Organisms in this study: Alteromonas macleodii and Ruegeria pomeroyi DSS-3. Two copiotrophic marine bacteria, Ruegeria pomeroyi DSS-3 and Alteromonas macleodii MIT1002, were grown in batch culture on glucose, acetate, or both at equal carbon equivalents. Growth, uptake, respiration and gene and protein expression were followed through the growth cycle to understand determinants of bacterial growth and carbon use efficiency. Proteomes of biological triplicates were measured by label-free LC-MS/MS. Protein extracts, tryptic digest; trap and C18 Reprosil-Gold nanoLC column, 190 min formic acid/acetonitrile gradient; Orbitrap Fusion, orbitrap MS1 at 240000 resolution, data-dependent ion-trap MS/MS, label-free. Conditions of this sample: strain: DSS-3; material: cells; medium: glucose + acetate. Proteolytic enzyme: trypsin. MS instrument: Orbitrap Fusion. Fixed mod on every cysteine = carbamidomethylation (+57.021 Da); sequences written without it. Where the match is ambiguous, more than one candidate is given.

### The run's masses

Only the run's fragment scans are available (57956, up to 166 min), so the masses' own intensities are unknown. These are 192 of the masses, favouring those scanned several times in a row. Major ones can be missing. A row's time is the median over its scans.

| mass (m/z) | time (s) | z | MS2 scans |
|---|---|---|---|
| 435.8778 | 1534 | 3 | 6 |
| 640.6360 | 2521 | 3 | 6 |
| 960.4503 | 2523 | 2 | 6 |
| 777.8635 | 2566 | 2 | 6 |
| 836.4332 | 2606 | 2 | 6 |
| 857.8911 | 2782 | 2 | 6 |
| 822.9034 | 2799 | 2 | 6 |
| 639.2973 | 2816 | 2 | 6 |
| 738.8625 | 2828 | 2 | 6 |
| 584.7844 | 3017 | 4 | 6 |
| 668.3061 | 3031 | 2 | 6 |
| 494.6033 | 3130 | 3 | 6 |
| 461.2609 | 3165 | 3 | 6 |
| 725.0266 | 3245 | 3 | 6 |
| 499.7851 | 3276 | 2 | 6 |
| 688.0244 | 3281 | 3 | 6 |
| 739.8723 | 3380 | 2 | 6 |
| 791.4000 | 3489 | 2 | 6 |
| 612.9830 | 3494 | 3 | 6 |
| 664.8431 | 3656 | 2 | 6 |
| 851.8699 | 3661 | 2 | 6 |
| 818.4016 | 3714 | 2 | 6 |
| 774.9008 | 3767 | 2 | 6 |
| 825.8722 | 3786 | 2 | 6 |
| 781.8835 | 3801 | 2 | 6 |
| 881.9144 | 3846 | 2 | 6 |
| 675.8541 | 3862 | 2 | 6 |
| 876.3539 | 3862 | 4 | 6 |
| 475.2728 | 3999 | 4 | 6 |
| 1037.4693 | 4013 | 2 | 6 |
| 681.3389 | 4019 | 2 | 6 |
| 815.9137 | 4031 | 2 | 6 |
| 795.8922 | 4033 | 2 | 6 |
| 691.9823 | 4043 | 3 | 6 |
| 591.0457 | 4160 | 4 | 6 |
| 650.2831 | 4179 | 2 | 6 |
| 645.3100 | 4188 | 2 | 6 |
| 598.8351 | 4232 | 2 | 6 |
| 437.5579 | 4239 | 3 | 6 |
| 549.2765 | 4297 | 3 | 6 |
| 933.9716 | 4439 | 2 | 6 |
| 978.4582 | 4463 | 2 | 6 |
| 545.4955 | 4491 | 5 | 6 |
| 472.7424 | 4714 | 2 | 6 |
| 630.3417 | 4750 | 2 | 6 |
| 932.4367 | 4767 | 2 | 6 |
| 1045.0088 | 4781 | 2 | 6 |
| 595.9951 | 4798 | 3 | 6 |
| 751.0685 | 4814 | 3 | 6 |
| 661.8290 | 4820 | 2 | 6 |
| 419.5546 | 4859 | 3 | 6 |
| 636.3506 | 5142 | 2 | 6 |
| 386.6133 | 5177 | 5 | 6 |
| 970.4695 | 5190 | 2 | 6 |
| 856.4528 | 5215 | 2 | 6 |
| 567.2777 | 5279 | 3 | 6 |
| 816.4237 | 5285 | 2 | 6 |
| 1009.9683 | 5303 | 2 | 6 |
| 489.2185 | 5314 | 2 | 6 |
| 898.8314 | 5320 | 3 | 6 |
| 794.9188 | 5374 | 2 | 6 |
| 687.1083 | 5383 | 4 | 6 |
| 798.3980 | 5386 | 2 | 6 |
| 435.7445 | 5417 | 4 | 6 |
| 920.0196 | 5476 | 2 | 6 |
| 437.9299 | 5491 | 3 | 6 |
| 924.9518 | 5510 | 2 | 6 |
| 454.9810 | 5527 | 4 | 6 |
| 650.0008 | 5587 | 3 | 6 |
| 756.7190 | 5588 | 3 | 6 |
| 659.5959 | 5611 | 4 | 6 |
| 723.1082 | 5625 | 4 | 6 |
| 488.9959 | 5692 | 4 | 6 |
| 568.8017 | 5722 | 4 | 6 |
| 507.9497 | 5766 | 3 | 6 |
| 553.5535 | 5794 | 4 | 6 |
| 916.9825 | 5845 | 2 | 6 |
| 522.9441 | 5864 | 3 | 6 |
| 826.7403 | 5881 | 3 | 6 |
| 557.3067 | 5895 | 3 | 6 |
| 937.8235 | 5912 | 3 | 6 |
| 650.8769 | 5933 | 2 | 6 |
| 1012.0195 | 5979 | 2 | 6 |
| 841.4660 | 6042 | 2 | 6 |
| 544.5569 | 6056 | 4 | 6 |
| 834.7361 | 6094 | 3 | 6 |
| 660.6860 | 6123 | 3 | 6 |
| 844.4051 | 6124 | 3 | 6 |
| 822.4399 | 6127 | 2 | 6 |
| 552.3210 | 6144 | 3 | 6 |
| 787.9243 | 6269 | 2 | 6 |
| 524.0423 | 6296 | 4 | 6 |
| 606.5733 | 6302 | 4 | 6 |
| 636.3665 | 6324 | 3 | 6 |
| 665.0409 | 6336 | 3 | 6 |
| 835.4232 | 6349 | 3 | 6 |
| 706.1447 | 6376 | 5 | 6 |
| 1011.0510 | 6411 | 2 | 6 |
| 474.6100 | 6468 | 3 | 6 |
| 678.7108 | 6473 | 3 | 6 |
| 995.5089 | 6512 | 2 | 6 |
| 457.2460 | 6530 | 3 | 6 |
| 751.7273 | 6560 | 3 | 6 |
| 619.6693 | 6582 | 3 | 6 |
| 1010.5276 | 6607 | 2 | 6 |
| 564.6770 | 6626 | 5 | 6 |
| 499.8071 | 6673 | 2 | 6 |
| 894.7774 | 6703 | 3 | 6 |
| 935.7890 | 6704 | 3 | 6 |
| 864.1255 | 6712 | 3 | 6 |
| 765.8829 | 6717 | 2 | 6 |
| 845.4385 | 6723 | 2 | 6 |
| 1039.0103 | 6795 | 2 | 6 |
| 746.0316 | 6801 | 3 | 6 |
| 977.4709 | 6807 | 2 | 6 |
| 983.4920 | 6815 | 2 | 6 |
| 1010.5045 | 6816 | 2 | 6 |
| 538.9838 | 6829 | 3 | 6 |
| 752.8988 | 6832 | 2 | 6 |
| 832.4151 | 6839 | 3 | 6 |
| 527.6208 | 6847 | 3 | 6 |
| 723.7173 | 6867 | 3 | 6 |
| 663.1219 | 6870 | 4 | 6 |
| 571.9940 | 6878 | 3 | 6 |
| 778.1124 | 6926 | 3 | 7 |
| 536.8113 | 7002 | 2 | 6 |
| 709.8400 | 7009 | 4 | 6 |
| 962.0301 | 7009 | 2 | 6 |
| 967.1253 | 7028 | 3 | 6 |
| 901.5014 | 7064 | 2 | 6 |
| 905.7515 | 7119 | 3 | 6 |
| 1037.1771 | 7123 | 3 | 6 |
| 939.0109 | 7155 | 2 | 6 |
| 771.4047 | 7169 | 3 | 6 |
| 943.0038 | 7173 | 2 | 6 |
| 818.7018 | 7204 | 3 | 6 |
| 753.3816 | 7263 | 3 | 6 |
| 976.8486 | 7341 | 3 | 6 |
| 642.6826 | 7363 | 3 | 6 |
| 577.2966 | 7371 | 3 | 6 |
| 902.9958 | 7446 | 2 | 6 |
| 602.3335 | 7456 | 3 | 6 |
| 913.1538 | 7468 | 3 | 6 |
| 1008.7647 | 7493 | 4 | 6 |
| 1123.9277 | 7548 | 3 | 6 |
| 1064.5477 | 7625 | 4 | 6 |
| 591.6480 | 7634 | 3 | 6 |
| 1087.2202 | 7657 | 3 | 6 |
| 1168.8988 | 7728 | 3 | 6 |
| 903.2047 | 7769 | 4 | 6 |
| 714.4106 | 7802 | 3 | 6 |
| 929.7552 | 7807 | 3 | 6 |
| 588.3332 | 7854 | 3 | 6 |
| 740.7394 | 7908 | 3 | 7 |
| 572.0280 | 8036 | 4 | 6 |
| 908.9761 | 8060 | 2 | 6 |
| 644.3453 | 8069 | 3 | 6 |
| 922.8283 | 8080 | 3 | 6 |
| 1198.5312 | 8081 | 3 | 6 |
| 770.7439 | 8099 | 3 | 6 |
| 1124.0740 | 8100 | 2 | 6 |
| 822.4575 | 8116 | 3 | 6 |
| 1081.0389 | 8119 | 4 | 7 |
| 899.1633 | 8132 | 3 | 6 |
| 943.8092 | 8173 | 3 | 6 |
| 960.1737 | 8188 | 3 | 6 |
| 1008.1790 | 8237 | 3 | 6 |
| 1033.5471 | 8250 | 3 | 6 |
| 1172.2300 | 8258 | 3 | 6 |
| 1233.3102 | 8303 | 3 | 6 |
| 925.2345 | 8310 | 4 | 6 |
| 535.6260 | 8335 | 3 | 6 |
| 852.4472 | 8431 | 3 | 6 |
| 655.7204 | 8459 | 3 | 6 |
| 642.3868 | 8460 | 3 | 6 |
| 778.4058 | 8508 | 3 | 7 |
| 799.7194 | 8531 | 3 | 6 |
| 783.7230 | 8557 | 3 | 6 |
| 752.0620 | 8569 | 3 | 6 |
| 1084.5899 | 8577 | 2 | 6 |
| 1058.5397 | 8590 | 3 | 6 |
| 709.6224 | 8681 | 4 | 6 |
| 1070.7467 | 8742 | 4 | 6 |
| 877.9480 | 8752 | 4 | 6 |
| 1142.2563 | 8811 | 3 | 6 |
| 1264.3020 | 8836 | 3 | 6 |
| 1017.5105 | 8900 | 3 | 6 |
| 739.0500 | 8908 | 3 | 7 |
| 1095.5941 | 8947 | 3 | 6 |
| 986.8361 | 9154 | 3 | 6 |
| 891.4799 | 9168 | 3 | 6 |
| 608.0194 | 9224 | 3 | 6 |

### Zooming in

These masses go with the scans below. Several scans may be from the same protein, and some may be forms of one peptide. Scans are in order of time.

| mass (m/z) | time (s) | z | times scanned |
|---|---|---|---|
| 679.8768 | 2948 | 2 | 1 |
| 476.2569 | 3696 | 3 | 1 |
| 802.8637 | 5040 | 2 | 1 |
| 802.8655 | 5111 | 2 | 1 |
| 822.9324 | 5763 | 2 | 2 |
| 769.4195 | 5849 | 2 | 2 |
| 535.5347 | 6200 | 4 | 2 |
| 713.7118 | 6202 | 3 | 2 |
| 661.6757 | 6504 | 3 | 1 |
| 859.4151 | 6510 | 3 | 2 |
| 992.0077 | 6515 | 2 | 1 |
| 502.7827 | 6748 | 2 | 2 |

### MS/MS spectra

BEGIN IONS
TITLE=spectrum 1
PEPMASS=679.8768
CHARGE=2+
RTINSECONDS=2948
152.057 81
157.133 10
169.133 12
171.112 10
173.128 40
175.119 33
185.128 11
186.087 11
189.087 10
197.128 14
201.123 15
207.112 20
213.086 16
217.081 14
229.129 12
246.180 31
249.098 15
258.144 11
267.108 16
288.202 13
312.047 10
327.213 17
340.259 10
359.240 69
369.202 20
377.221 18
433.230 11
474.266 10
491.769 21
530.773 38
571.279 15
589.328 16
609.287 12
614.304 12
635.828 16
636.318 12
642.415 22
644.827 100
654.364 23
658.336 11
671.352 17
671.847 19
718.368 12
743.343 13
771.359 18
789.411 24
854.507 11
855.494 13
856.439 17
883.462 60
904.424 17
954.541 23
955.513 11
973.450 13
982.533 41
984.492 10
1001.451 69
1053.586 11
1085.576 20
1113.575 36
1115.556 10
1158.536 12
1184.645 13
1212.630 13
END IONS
Annotation: 246.180 is y2 +VK, 377.221 is y3 +M, 327.213 is b3 +RAV, 654.364 is b6 +PTE, 883.462 is b8 +TQ, 982.533 is b9 +V, 491.769 is b9^2+, 1113.575 is b10 +M, 1212.630 is b11 +V, 1184.645 is y11-H2O, 369.202 is b7-H2O^2+, 433.230 is b8-H2O^2+, 954.541 is a9, 1085.576 is a10
Candidate: RAVPTETQVMVK
Conf.: high, 99%
Could also be: none
From: GTP cyclohydrolase FolE2 (folE2, Q5LTR1)
Likely co-fragmented peptide: LADRDAETEIRA, 2+, precursor 680.35. Ions: 185.128 is b2, 359.240 is y3, 571.279 is b5, 589.328 is y5, 718.368 is y6, 771.359 is b7, 789.411 is y7, 1001.451 is b9

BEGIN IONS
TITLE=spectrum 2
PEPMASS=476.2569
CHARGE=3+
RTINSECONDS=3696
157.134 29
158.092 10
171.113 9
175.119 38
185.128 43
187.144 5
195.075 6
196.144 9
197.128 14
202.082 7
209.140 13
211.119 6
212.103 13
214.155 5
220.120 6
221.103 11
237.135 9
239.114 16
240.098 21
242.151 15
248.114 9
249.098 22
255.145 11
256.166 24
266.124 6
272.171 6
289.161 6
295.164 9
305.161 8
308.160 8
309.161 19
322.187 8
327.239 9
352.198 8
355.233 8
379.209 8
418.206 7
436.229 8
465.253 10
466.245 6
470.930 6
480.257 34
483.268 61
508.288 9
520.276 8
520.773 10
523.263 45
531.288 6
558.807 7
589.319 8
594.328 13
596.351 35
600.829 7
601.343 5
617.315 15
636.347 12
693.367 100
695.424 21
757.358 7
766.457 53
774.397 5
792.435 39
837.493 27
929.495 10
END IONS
Annotation: 175.119 is y1 +R, 322.187 is y2 +F, 436.229 is y3 +N, 523.263 is y4 +S, 636.347 is y5 +I, 693.367 is y6 +G, 792.435 is y7 +V, 929.495 is y8 +H, 465.253 is y8^2+, 158.092 is y1-NH3, 305.161 is y2-NH3, 520.276 is y9-H2O^2+, 239.114 is b2-H2O, 240.098 is b2-NH3, 352.198 is b3-H2O, 480.257 is b4-H2O, 617.315 is b5-H2O, 309.161 is b5-H2O^2+, 171.113 is internal GI, 202.082 is internal SN, 209.140 is internal HV-CO, 214.155 is internal QI-CO, 237.135 is internal HV, 242.151 is internal QI, 266.124 is internal QH, 379.209 is internal IQH, 520.773 is y9-H2O^2+ isotope
Candidate: QQIQHVGISNFR
Conf.: high, 99%
Could also be: none
From: GTP cyclohydrolase FolE2 (folE2, Q5LTR1)
Likely co-fragmented peptide: IAAVLPNPR, 2+, precursor 475.79. Ions: 185.128 is b2, 256.166 is b3, 272.171 is y2, 355.233 is b4, 483.268 is y4, 596.351 is y5, 695.424 is y6, 766.457 is y7, 837.493 is y8

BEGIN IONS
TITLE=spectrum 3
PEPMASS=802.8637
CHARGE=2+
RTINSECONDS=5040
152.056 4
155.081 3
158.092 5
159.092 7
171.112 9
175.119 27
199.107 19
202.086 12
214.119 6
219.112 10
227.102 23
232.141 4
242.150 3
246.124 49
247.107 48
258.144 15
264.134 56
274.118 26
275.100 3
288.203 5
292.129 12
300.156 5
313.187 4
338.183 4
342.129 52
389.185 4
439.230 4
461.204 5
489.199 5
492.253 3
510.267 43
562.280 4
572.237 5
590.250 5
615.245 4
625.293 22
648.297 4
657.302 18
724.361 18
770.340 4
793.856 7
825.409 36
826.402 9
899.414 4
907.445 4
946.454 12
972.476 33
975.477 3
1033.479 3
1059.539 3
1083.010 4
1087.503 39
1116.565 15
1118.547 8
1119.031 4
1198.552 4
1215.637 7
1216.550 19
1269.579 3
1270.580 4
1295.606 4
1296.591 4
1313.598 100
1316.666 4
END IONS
Annotation: 175.119 is y1 +R, 338.183 is y2 +Y, 439.230 is y3 +T, 510.267 is y4 +A, 625.293 is y5 +D, 724.361 is y6 +V, 825.409 is y7 +T, 972.476 is y8 +F, 1087.503 is y9 +D, 1216.550 is y10 +E, 1313.598 is y11 +P, 657.302 is y11^2+, 292.129 is b2 +QY, 389.185 is b3 +P, 158.092 is y1-NH3, 492.253 is y4-H2O, 648.297 is y11-H2O^2+, 274.118 is b2-H2O, 275.100 is b2-NH3, 615.245 is b5-H2O, 264.134 is a2, 793.856 is p-H2O^2+, 199.107 is internal PE-CO, 227.102 is internal PE, 342.129 is internal PED, 489.199 is internal PEDF
Candidate: QYPEDFTVDATYR
Conf.: high, 99%
Could also be: none
From: GTP cyclohydrolase FolE2 (folE2, Q5LTR1)
Likely co-fragmented peptide: SGIMVGLGETEQQVR, 2+, precursor 802.40. Ions: 258.144 is b3, 946.454 is y8, 1059.539 is y9, 1116.565 is y10, 1215.637 is y11

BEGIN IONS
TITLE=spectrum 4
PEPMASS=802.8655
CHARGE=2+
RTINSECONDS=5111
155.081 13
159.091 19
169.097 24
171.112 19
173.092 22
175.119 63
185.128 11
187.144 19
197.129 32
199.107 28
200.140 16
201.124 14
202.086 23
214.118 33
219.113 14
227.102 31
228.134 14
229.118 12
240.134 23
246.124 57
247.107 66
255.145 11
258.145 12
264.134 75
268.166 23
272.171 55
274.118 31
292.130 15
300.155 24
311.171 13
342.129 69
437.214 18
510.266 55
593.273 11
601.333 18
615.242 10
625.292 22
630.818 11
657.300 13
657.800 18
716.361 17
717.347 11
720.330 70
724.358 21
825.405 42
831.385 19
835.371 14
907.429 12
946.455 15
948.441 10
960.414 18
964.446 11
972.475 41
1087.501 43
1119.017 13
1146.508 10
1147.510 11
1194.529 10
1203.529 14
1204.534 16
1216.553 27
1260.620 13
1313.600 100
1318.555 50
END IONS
The same precursor as scan 3. The peaks in common include that scan's y5, y6, y7, y8, y9, y10, y11 and y11^2+.
Annotation: 175.119 is y1 +R, 510.266 is y4 +ATY, 625.292 is y5 +D, 724.358 is y6 +V, 825.405 is y7 +T, 972.475 is y8 +F, 1087.501 is y9 +D, 1216.553 is y10 +E, 1313.600 is y11 +P, 657.300 is y11^2+, 292.130 is b2 +QY, 274.118 is b2-H2O, 615.242 is b5-H2O, 264.134 is a2, 342.129 is internal PED, 657.800 is y11^2+ isotope
Candidate: QYPEDFTVDATYR
Conf.: high, 99%
Could also be: none
From: GTP cyclohydrolase FolE2 (folE2, Q5LTR1)

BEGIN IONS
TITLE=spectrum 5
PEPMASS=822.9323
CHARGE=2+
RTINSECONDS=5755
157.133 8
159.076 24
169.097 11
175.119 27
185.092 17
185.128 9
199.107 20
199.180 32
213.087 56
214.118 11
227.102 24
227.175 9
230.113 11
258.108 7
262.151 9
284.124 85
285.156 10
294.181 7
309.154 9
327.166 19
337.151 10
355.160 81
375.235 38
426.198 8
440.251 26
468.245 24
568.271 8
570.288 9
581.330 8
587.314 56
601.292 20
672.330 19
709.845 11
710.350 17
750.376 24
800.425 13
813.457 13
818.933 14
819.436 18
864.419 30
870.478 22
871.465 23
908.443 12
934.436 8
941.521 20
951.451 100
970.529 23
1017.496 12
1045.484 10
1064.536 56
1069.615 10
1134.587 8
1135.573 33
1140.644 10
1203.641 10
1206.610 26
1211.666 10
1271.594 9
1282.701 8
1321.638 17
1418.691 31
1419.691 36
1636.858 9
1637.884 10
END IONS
Annotation: 175.119 is y1 +R, 262.151 is y2 +S, 375.235 is y3 +L, 587.314 is y5 +PD, 750.376 is y6 +Y, 864.419 is y7 +N, 951.451 is y8 +S, 1064.536 is y9 +L, 1135.573 is y10 +A, 1206.610 is y11 +A, 1321.638 is y12 +D, 1418.691 is y13 +P, 709.845 is y13^2+, 227.175 is b2 +LL, 581.330 is b6, 570.288 is y5-NH3, 199.180 is a2, 258.108 is internal DAA, 284.124 is internal PDA, 355.160 is internal PDAA, 468.245 is internal PDAAL, 710.350 is y13^2+ isotope, 1419.691 is y13 isotope
Candidate: LLPDAALSNYPDLSR
Conf.: high, 99%
Could also be: none
From: GTP cyclohydrolase FolE2 (folE2, Q5LTR1)

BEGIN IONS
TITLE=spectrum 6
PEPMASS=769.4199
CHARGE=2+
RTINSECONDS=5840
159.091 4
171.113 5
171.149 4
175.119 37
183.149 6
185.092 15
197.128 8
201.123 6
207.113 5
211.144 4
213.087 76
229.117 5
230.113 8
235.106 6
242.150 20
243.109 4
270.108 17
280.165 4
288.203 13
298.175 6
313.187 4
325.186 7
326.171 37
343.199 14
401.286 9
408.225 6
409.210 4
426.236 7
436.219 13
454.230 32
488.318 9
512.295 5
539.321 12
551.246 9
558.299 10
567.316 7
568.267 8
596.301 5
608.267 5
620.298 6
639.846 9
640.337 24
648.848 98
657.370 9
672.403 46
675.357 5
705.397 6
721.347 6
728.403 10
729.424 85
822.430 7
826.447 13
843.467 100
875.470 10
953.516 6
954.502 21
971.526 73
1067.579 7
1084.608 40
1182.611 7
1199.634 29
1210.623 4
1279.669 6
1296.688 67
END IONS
Annotation: 175.119 is y1 +R, 288.203 is y2 +I, 401.286 is y3 +L, 488.318 is y4 +S, 672.403 is y6 +PS, 729.424 is y7 +G, 843.467 is y8 +N, 971.526 is y9 +Q, 1084.608 is y10 +L, 1199.634 is y11 +D, 1296.688 is y12 +P, 648.848 is y12^2+, 242.150 is b3 +AGL, 454.230 is b5 +PD, 567.316 is b6 +L, 826.447 is y8-NH3, 953.516 is y9-H2O, 954.502 is y9-NH3, 1067.579 is y10-NH3, 1182.611 is y11-NH3, 1279.669 is y12-NH3, 639.846 is y12-H2O^2+, 640.337 is y12-NH3^2+, 436.219 is b5-H2O, 426.236 is a5, 539.321 is a6, 171.113 is internal GL, 183.149 is internal LP-CO, 185.092 is internal PS, 201.123 is internal SL, 211.144 is internal LP, 213.087 is internal PD, 229.117 is internal DL, 243.109 is internal QN, 326.171 is internal LPD
Candidate: AGLPDLQNGPSSLIR
Conf.: high, 99%
Could also be: none
From: GTP cyclohydrolase FolE2 (folE2, Q5LTR1)
Likely co-fragmented peptide: AYIGGQWVDGDNGTFAVTNPAR, 3+, precursor 770.36. Ions: 235.106 is b2, 558.299 is y5, 657.370 is y6, 728.403 is y7, 875.470 is y8

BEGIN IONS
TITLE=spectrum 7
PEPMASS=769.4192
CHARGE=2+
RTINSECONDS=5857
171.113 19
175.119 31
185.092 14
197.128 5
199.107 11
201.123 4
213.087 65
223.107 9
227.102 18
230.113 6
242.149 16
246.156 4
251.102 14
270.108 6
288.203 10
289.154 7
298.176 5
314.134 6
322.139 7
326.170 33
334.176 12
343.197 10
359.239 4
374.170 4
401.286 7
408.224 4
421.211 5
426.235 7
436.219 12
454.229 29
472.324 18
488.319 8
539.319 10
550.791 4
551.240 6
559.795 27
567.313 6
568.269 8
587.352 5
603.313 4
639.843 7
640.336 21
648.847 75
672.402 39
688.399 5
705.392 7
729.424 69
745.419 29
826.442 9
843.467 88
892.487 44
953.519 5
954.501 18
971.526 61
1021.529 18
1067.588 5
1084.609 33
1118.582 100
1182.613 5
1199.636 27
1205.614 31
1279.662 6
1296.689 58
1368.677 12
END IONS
Same precursor as scan 6 and at about the same time. Shared peaks include that scan's y6, y7, y8, y9, y10, y11, y12 and y12^2+.
Annotation: 175.119 is y1 +R, 288.203 is y2 +I, 401.286 is y3 +L, 488.319 is y4 +S, 672.402 is y6 +PS, 729.424 is y7 +G, 843.467 is y8 +N, 971.526 is y9 +Q, 1084.609 is y10 +L, 1199.636 is y11 +D, 1296.689 is y12 +P, 648.847 is y12^2+, 705.392 is y13^2+ +L, 242.149 is b3 +AGL, 454.229 is b5 +PD, 567.313 is b6 +L, 826.442 is y8-NH3, 953.519 is y9-H2O, 954.501 is y9-NH3, 1067.588 is y10-NH3, 1182.613 is y11-NH3, 1279.662 is y12-NH3, 639.843 is y12-H2O^2+, 640.336 is y12-NH3^2+, 436.219 is b5-H2O, 426.235 is a5, 539.319 is a6, 185.092 is internal PS, 201.123 is internal SL, 213.087 is internal PD, 326.170 is internal LPD, 568.269 is internal PDLQN
Candidate: AGLPDLQNGPSSLIR
Conf.: high, 99%
Could also be: none
From: GTP cyclohydrolase FolE2 (folE2, Q5LTR1)
Likely co-fragmented peptide: VAYSPEFGTDILAR, 2+, precursor 769.89. Ions: 171.113 is b2, 246.156 is y2, 334.176 is b3, 359.239 is y3, 472.324 is y4, 587.352 is y5, 688.399 is y6, 745.419 is y7, 892.487 is y8, 1021.529 is y9, 1118.582 is y10, 1205.614 is y11, 1368.677 is y12

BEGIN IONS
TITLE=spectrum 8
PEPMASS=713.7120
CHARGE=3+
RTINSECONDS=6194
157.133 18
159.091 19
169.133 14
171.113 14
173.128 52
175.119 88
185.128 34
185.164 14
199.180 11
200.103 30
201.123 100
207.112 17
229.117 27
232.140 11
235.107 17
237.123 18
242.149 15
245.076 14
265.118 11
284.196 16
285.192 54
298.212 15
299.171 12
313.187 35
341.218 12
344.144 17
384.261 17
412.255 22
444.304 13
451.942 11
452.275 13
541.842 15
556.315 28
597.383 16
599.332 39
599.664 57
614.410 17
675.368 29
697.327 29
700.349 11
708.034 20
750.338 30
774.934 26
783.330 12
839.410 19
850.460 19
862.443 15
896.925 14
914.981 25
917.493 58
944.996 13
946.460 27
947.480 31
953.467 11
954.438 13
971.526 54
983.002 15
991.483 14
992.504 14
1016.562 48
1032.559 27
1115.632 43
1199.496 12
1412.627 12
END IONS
Annotation: 175.119 is y1 +R, 444.304 is y3 +LR, 614.410 is y5 +AV, 541.842 is y11^2+, 599.332 is y17^3+, 675.368 is y19^3+ +ID, 229.117 is b2 +DI, 344.144 is b3 +D, 1412.627 is b14, 983.002 is b19^2+, 597.383 is y5-NH3, 774.934 is y15-NH3^2+, 839.410 is b17-H2O^2+, 201.123 is a2, 708.034 is p-NH3^3+, 284.196 is internal LAV, 599.664 is y17^3+ isotope
Candidate: DIDETPDRDAAAAALAVLRR
Conf.: fairly high, 90%
Could also be: none
From: GTP cyclohydrolase FolE2 (folE2, Q5LTR1)

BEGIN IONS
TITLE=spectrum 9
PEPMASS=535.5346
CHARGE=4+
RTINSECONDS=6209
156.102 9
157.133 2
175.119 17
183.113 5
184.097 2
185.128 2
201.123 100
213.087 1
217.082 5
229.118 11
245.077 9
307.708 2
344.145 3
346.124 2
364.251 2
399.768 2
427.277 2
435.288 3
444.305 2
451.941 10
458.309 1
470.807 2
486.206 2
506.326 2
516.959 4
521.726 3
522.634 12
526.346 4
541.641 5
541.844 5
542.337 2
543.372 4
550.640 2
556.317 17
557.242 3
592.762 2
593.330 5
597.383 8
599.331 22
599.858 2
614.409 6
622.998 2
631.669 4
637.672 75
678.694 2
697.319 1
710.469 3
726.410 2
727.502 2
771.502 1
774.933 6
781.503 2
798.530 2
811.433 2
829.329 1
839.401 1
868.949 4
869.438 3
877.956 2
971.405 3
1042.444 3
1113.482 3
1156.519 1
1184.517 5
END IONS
Same neutral mass as scan 8, at another charge and at about the same time. The peaks in common include that scan's b2, b3, y1, y3, y5, y11^2+ and y17^3+.
Annotation: 175.119 is y1 +R, 444.305 is y3 +LR, 543.372 is y4 +V, 614.409 is y5 +A, 307.708 is y5^2+, 364.251 is y6^2+ +L, 798.530 is y7 +A, 399.768 is y7^2+, 435.288 is y8^2+ +A, 470.807 is y9^2+ +A, 506.326 is y10^2+ +A, 541.844 is y11^2+ +A, 451.941 is y13^3+ +RD, 522.634 is y15^3+ +PD, 556.317 is y16^3+ +T, 599.331 is y17^3+ +E, 637.672 is y18^3+ +D, 229.118 is b2 +DI, 344.145 is b3 +D, 427.277 is y3-NH3, 526.346 is y4-NH3, 597.383 is y5-NH3, 710.469 is y6-NH3, 781.503 is y7-NH3, 726.410 is y14-NH3^2+, 774.933 is y15-NH3^2+, 839.401 is b17-H2O^2+, 201.123 is a2, 157.133 is internal AL-CO, 185.128 is internal AL, 213.087 is internal PD, 217.082 is internal DE-CO, 245.077 is internal DE, 346.124 is internal DET
Candidate: DIDETPDRDAAAAALAVLRR
Conf.: high, 99%
Could also be: none
From: GTP cyclohydrolase FolE2 (folE2, Q5LTR1)

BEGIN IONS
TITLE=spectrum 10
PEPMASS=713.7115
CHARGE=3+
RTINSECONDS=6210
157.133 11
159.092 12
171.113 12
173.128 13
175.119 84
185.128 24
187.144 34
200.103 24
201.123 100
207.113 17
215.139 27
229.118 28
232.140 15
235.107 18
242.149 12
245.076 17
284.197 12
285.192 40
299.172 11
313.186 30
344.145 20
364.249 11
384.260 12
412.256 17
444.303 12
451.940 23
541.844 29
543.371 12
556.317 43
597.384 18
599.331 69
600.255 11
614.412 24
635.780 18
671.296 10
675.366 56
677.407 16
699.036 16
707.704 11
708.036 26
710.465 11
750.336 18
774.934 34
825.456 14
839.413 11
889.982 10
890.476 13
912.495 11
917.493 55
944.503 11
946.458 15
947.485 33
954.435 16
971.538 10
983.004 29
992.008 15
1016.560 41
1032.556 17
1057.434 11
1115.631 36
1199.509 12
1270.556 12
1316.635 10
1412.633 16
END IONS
The same precursor as scan 8 and at about the same time. Recurring here: that scan's b14, b19^2+, y1, y3, y5, y11^2+, y17^3+ and y19^3+.
Annotation: 175.119 is y1 +R, 444.303 is y3 +LR, 543.371 is y4 +V, 614.412 is y5 +A, 364.249 is y6^2+ +L, 541.844 is y11^2+, 677.407 is y13^2+ +RD, 599.331 is y17^3+, 675.366 is y19^3+ +ID, 229.118 is b2 +DI, 344.145 is b3 +D, 671.296 is b6 +ETP, 1057.434 is b9 +DRD, 1199.509 is b11 +AA, 600.255 is b11^2+, 1270.556 is b12 +A, 635.780 is b12^2+, 1412.633 is b14 +AA, 983.004 is b19^2+, 597.384 is y5-NH3, 710.465 is y6-NH3, 774.934 is y15-NH3^2+, 825.456 is y16-NH3^2+, 889.982 is y17-NH3^2+, 947.485 is y18-NH3^2+, 839.413 is b17-H2O^2+, 201.123 is a2, 707.704 is p-H2O^3+, 708.036 is p-NH3^3+, 157.133 is internal AL-CO, 171.113 is internal AV, 185.128 is internal AL, 245.076 is internal DE, 284.197 is internal LAV
Candidate: DIDETPDRDAAAAALAVLRR
Conf.: high, 99%
Could also be: none
From: GTP cyclohydrolase FolE2 (folE2, Q5LTR1)
Likely co-fragmented peptide: AAGIVVGSVDELVAK, 2+, precursor 714.41. Ions: 200.103 is b3, 313.186 is b4, 412.256 is b5, 917.493 is y9, 1016.560 is y10, 1115.631 is y11

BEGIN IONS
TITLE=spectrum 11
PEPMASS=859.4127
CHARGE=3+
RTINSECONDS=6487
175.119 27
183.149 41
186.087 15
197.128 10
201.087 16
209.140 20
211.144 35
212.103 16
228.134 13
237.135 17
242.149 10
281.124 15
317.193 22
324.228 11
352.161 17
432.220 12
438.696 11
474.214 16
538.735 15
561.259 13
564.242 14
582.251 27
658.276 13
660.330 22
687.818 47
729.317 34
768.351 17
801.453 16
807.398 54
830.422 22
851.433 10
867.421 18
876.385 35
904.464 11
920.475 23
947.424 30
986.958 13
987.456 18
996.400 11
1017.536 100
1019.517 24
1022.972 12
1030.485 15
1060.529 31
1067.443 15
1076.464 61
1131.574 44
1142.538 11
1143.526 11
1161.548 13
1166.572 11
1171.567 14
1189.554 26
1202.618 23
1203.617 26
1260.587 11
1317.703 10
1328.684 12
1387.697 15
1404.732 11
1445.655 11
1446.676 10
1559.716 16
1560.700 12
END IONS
Annotation: 175.119 is y1 +R, 317.193 is y3 +AA, 432.220 is y4 +D, 561.259 is y5 +E, 660.330 is y6 +V, 807.398 is y7 +F, 920.475 is y8 +I, 1017.536 is y9 +P, 1131.574 is y10 +N, 1202.618 is y11 +A, 1387.697 is y13 +NA, 658.276 is b5, 729.317 is b6 +A, 876.385 is b7 +F, 438.696 is b7^2+, 947.424 is b8 +A, 474.214 is b8^2+, 1076.464 is b9 +E, 538.735 is b9^2+, 1189.554 is b10 +L, 687.818 is b12^2+ +NA, 1445.655 is b13 +A, 1559.716 is b14 +N, 1161.548 is a10, 183.149 is internal PI-CO, 186.087 is internal NA, 201.087 is internal AE, 211.144 is internal PI, 212.103 is internal NP, 228.134 is internal LN, 1203.617 is y11 isotope
Candidate: REDEQAFAELNAANPIFVEDAAR
Conf.: fairly high, 90%
Could also be: none
From: GTP cyclohydrolase FolE2 (folE2, Q5LTR1)
Likely co-fragmented peptide: HVDSTLDVYMVKEPEWTDALTK, 3+, precursor 859.75. Ions: 237.135 is b2, 352.161 is b3, 768.351 is b7, 867.421 is b8, 1030.485 is b9, 1060.529 is y9, 1260.587 is b11

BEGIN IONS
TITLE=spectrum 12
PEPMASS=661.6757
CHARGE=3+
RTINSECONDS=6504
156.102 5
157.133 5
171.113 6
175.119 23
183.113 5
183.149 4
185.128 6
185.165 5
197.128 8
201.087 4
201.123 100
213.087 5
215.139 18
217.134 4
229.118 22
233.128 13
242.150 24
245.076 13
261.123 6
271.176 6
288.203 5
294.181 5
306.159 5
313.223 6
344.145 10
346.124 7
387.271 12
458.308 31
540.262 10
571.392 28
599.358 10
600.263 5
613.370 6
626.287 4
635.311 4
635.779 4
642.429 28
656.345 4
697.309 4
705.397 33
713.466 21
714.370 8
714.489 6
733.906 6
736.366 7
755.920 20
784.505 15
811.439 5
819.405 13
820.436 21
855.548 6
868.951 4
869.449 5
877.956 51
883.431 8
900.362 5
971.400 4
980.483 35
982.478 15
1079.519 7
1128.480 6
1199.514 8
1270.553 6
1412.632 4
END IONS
Relative to scan 9, this peptide measures about 156.10 Da lighter. The peaks in common include scan 9's b2, b3 and y1. Moved by the same mass: scan 9's y3 to 288.203 (y2 here), y4 to 387.271 (y3 here), y5 to 458.308 (y4 here), y7 to 642.429 (y6 here).
Annotation: 175.119 is y1 +R, 288.203 is y2 +L, 387.271 is y3 +V, 458.308 is y4 +A, 571.392 is y5 +L, 642.429 is y6 +A, 713.466 is y7 +A, 784.505 is y8 +A, 855.548 is y9 +A, 599.358 is y12^2+ +RDA, 705.397 is y14^2+ +PD, 755.920 is y15^2+ +T, 820.436 is y16^2+ +E, 877.956 is y17^2+ +D, 229.118 is b2 +DI, 344.145 is b3 +D, 1128.480 is b10, 1199.514 is b11 +A, 600.263 is b11^2+, 1270.553 is b12 +A, 635.779 is b12^2+, 1412.632 is b14 +AA, 271.176 is y2-NH3, 811.439 is y16-H2O^2+, 868.951 is y17-H2O^2+, 869.449 is y17-NH3^2+, 201.123 is a2, 157.133 is internal AL-CO, 171.113 is internal AV, 185.128 is internal AL, 213.087 is internal PD, 245.076 is internal DE, 346.124 is internal DET, 626.287 is internal PDRDAA
Candidate: DIDETPDRDAAAAALAVLR
Conf.: high, 99%
Could also be: none
From: GTP cyclohydrolase FolE2 (folE2, Q5LTR1)

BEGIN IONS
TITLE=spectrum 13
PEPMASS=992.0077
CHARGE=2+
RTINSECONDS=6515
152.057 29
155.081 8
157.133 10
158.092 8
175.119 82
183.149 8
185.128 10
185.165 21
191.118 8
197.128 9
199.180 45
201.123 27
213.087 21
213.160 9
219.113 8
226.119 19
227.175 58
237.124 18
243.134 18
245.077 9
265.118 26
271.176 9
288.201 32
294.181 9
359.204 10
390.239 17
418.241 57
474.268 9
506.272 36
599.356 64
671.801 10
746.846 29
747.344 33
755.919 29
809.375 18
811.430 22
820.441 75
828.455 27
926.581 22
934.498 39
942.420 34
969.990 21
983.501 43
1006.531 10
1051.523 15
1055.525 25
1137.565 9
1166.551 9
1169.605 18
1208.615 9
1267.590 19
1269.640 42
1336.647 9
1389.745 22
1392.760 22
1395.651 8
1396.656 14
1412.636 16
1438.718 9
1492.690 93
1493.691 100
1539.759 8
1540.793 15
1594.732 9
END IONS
Same neutral mass as scan 12, in a different charge state and at about the same time. Shared peaks include scan 12's b14, y1, y2, y12^2+, y15^2+ and y16^2+.
Annotation: 175.119 is y1 +R, 288.201 is y2 +L, 926.581 is y10, 599.356 is y12^2+ +RD, 755.919 is y15^2+ +TPD, 820.441 is y16^2+ +E, 934.498 is y18^2+ +ID, 942.420 is b8, 1412.636 is b14, 158.092 is y1-NH3, 271.176 is y2-NH3, 1392.760 is y14-NH3, 811.430 is y16-H2O^2+, 201.123 is a2, 983.501 is p-NH3^2+
Candidate: DIDETPDRDAAAAALAVLR
Conf.: high, 99%
Could also be: none
From: GTP cyclohydrolase FolE2 (folE2, Q5LTR1)

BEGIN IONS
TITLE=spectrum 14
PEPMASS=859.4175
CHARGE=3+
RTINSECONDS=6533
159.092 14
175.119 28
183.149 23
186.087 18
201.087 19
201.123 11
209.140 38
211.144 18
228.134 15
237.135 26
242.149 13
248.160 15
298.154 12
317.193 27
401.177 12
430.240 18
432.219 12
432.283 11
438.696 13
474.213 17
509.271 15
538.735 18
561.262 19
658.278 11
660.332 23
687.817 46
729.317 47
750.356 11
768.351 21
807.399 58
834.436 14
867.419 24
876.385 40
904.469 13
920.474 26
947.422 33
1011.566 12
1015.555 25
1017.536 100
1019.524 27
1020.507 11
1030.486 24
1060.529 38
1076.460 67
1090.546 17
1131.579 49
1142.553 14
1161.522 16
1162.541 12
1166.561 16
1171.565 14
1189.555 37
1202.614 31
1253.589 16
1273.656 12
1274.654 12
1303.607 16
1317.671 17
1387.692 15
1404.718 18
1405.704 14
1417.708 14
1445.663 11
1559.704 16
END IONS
Same precursor as scan 11. Recurring here: that scan's y5, y6, y7, y8, y9, y10, y11 and y13.
Annotation: 175.119 is y1 +R, 317.193 is y3 +AA, 432.219 is y4 +D, 561.262 is y5 +E, 660.332 is y6 +V, 807.399 is y7 +F, 920.474 is y8 +I, 1017.536 is y9 +P, 509.271 is y9^2+, 1131.579 is y10 +N, 1202.614 is y11 +A, 1273.656 is y12 +A, 1387.692 is y13 +N, 401.177 is b3 +RED, 658.278 is b5 +EQ, 729.317 is b6 +A, 876.385 is b7 +F, 438.696 is b7^2+, 947.422 is b8 +A, 474.213 is b8^2+, 1076.460 is b9 +E, 538.735 is b9^2+, 1189.555 is b10 +L, 687.817 is b12^2+ +NA, 1445.663 is b13 +A, 1559.704 is b14 +N, 183.149 is internal PI-CO, 186.087 is internal NA, 201.087 is internal AE, 211.144 is internal PI, 228.134 is internal LN, 1274.654 is y12 isotope
Candidate: REDEQAFAELNAANPIFVEDAAR
Conf.: high, 99%
Could also be: none
From: GTP cyclohydrolase FolE2 (folE2, Q5LTR1)
Likely co-fragmented peptide: HVDSTLDVYMVKEPEWTDALTK, 3+, precursor 859.75. Ions: 237.135 is b2, 248.160 is y2, 432.283 is y4, 768.351 is b7, 834.436 is y7, 867.419 is b8, 1030.486 is b9, 1060.529 is y9, 1161.522 is b10, 1317.671 is y11

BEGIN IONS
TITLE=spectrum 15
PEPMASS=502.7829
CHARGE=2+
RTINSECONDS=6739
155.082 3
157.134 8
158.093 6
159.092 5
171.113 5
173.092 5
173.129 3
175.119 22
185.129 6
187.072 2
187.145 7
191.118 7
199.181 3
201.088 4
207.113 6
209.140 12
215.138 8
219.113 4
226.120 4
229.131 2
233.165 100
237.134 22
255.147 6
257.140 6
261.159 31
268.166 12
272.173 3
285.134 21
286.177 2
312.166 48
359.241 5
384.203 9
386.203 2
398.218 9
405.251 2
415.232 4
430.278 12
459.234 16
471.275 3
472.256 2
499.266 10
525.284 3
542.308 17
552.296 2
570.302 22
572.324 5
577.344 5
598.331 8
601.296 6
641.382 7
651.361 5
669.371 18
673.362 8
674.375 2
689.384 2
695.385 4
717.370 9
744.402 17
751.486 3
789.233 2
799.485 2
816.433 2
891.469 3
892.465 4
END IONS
Annotation: 312.166 is y3 +HVG, 459.234 is y4 +F, 572.324 is y5 +L, 673.362 is y6 +T, 744.402 is y7 +A, 891.469 is y8 +F, 261.159 is b2 +LF, 415.232 is b4-H2O, 233.165 is a2, 268.166 is internal ATL-H2O, 286.177 is internal ATL, 384.203 is internal FHV, 398.218 is internal LFH, 499.266 is internal TLFH
Candidate: LFATLFHVG
Conf.: high, 99%
Could also be: none
From: GTP cyclohydrolase FolE2 (folE2, Q5LTR1)

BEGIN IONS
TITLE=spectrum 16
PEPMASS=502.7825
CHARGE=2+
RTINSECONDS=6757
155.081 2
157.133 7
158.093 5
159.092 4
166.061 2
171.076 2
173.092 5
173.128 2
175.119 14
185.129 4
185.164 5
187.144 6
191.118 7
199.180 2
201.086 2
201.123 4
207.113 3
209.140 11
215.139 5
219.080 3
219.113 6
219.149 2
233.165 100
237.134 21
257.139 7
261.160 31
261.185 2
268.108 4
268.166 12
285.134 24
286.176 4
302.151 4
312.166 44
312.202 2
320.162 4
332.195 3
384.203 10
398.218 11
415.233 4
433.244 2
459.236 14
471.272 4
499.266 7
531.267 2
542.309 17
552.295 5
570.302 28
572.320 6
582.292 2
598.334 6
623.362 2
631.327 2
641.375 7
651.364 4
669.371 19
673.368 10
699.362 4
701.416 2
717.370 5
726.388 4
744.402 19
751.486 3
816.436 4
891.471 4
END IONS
Same precursor as scan 15 and at about the same time. The peaks in common include scan 15's b2, y3, y4, y5, y6, y7 and y8.
Annotation: 312.166 is y3 +HVG, 459.236 is y4 +F, 572.320 is y5 +L, 673.368 is y6 +T, 744.402 is y7 +A, 891.471 is y8 +F, 261.160 is b2 +LF, 332.195 is b3 +A, 433.244 is b4 +T, 726.388 is y7-H2O, 415.233 is b4-H2O, 233.165 is a2, 155.081 is internal AT-H2O, 173.092 is internal AT, 187.144 is internal TL-CO, 191.118 is internal FA-CO, 209.140 is internal HV-CO, 215.139 is internal TL, 219.113 is internal FA, 237.134 is internal HV, 257.139 is internal FH-CO, 268.166 is internal ATL-H2O, 285.134 is internal FH, 286.176 is internal ATL, 302.151 is internal FAT-H2O, 320.162 is internal FAT, 384.203 is internal FHV, 398.218 is internal LFH, 499.266 is internal TLFH
Candidate: LFATLFHVG
Conf.: high, 99%
Could also be: none
From: GTP cyclohydrolase FolE2 (folE2, Q5LTR1)

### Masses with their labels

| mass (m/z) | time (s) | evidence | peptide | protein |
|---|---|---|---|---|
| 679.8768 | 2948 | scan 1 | RAVPTETQVMVK | folE2 |
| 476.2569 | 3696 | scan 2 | QQIQHVGISNFR | folE2 |
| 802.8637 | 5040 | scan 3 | QYPEDFTVDATYR | folE2 |
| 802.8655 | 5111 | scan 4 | QYPEDFTVDATYR | folE2 |
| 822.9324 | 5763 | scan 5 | LLPDAALSNYPDLSR | folE2 |
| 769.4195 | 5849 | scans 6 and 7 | AGLPDLQNGPSSLIR | folE2 |
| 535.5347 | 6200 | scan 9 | DIDETPDRDAAAAALAVLRR | folE2 |
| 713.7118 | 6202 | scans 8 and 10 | DIDETPDRDAAAAALAVLRR | folE2 |
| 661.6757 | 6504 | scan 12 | DIDETPDRDAAAAALAVLR | folE2 |
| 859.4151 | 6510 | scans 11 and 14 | REDEQAFAELNAANPIFVEDAAR | folE2 |
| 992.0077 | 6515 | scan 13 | DIDETPDRDAAAAALAVLR | folE2 |
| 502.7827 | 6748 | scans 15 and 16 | LFATLFHVG | folE2 |

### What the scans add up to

- Scans 1, 2, 3, 4, 5, 6, 7, 8, 9, 10, 11, 12, 13, 14, 15 and 16: 9 peptides of GTP cyclohydrolase FolE2 (folE2, Q5LTR1). These scans cover residues 7-26, 46-88, 92-103, 276-310 and 359-367 of its 367 residues.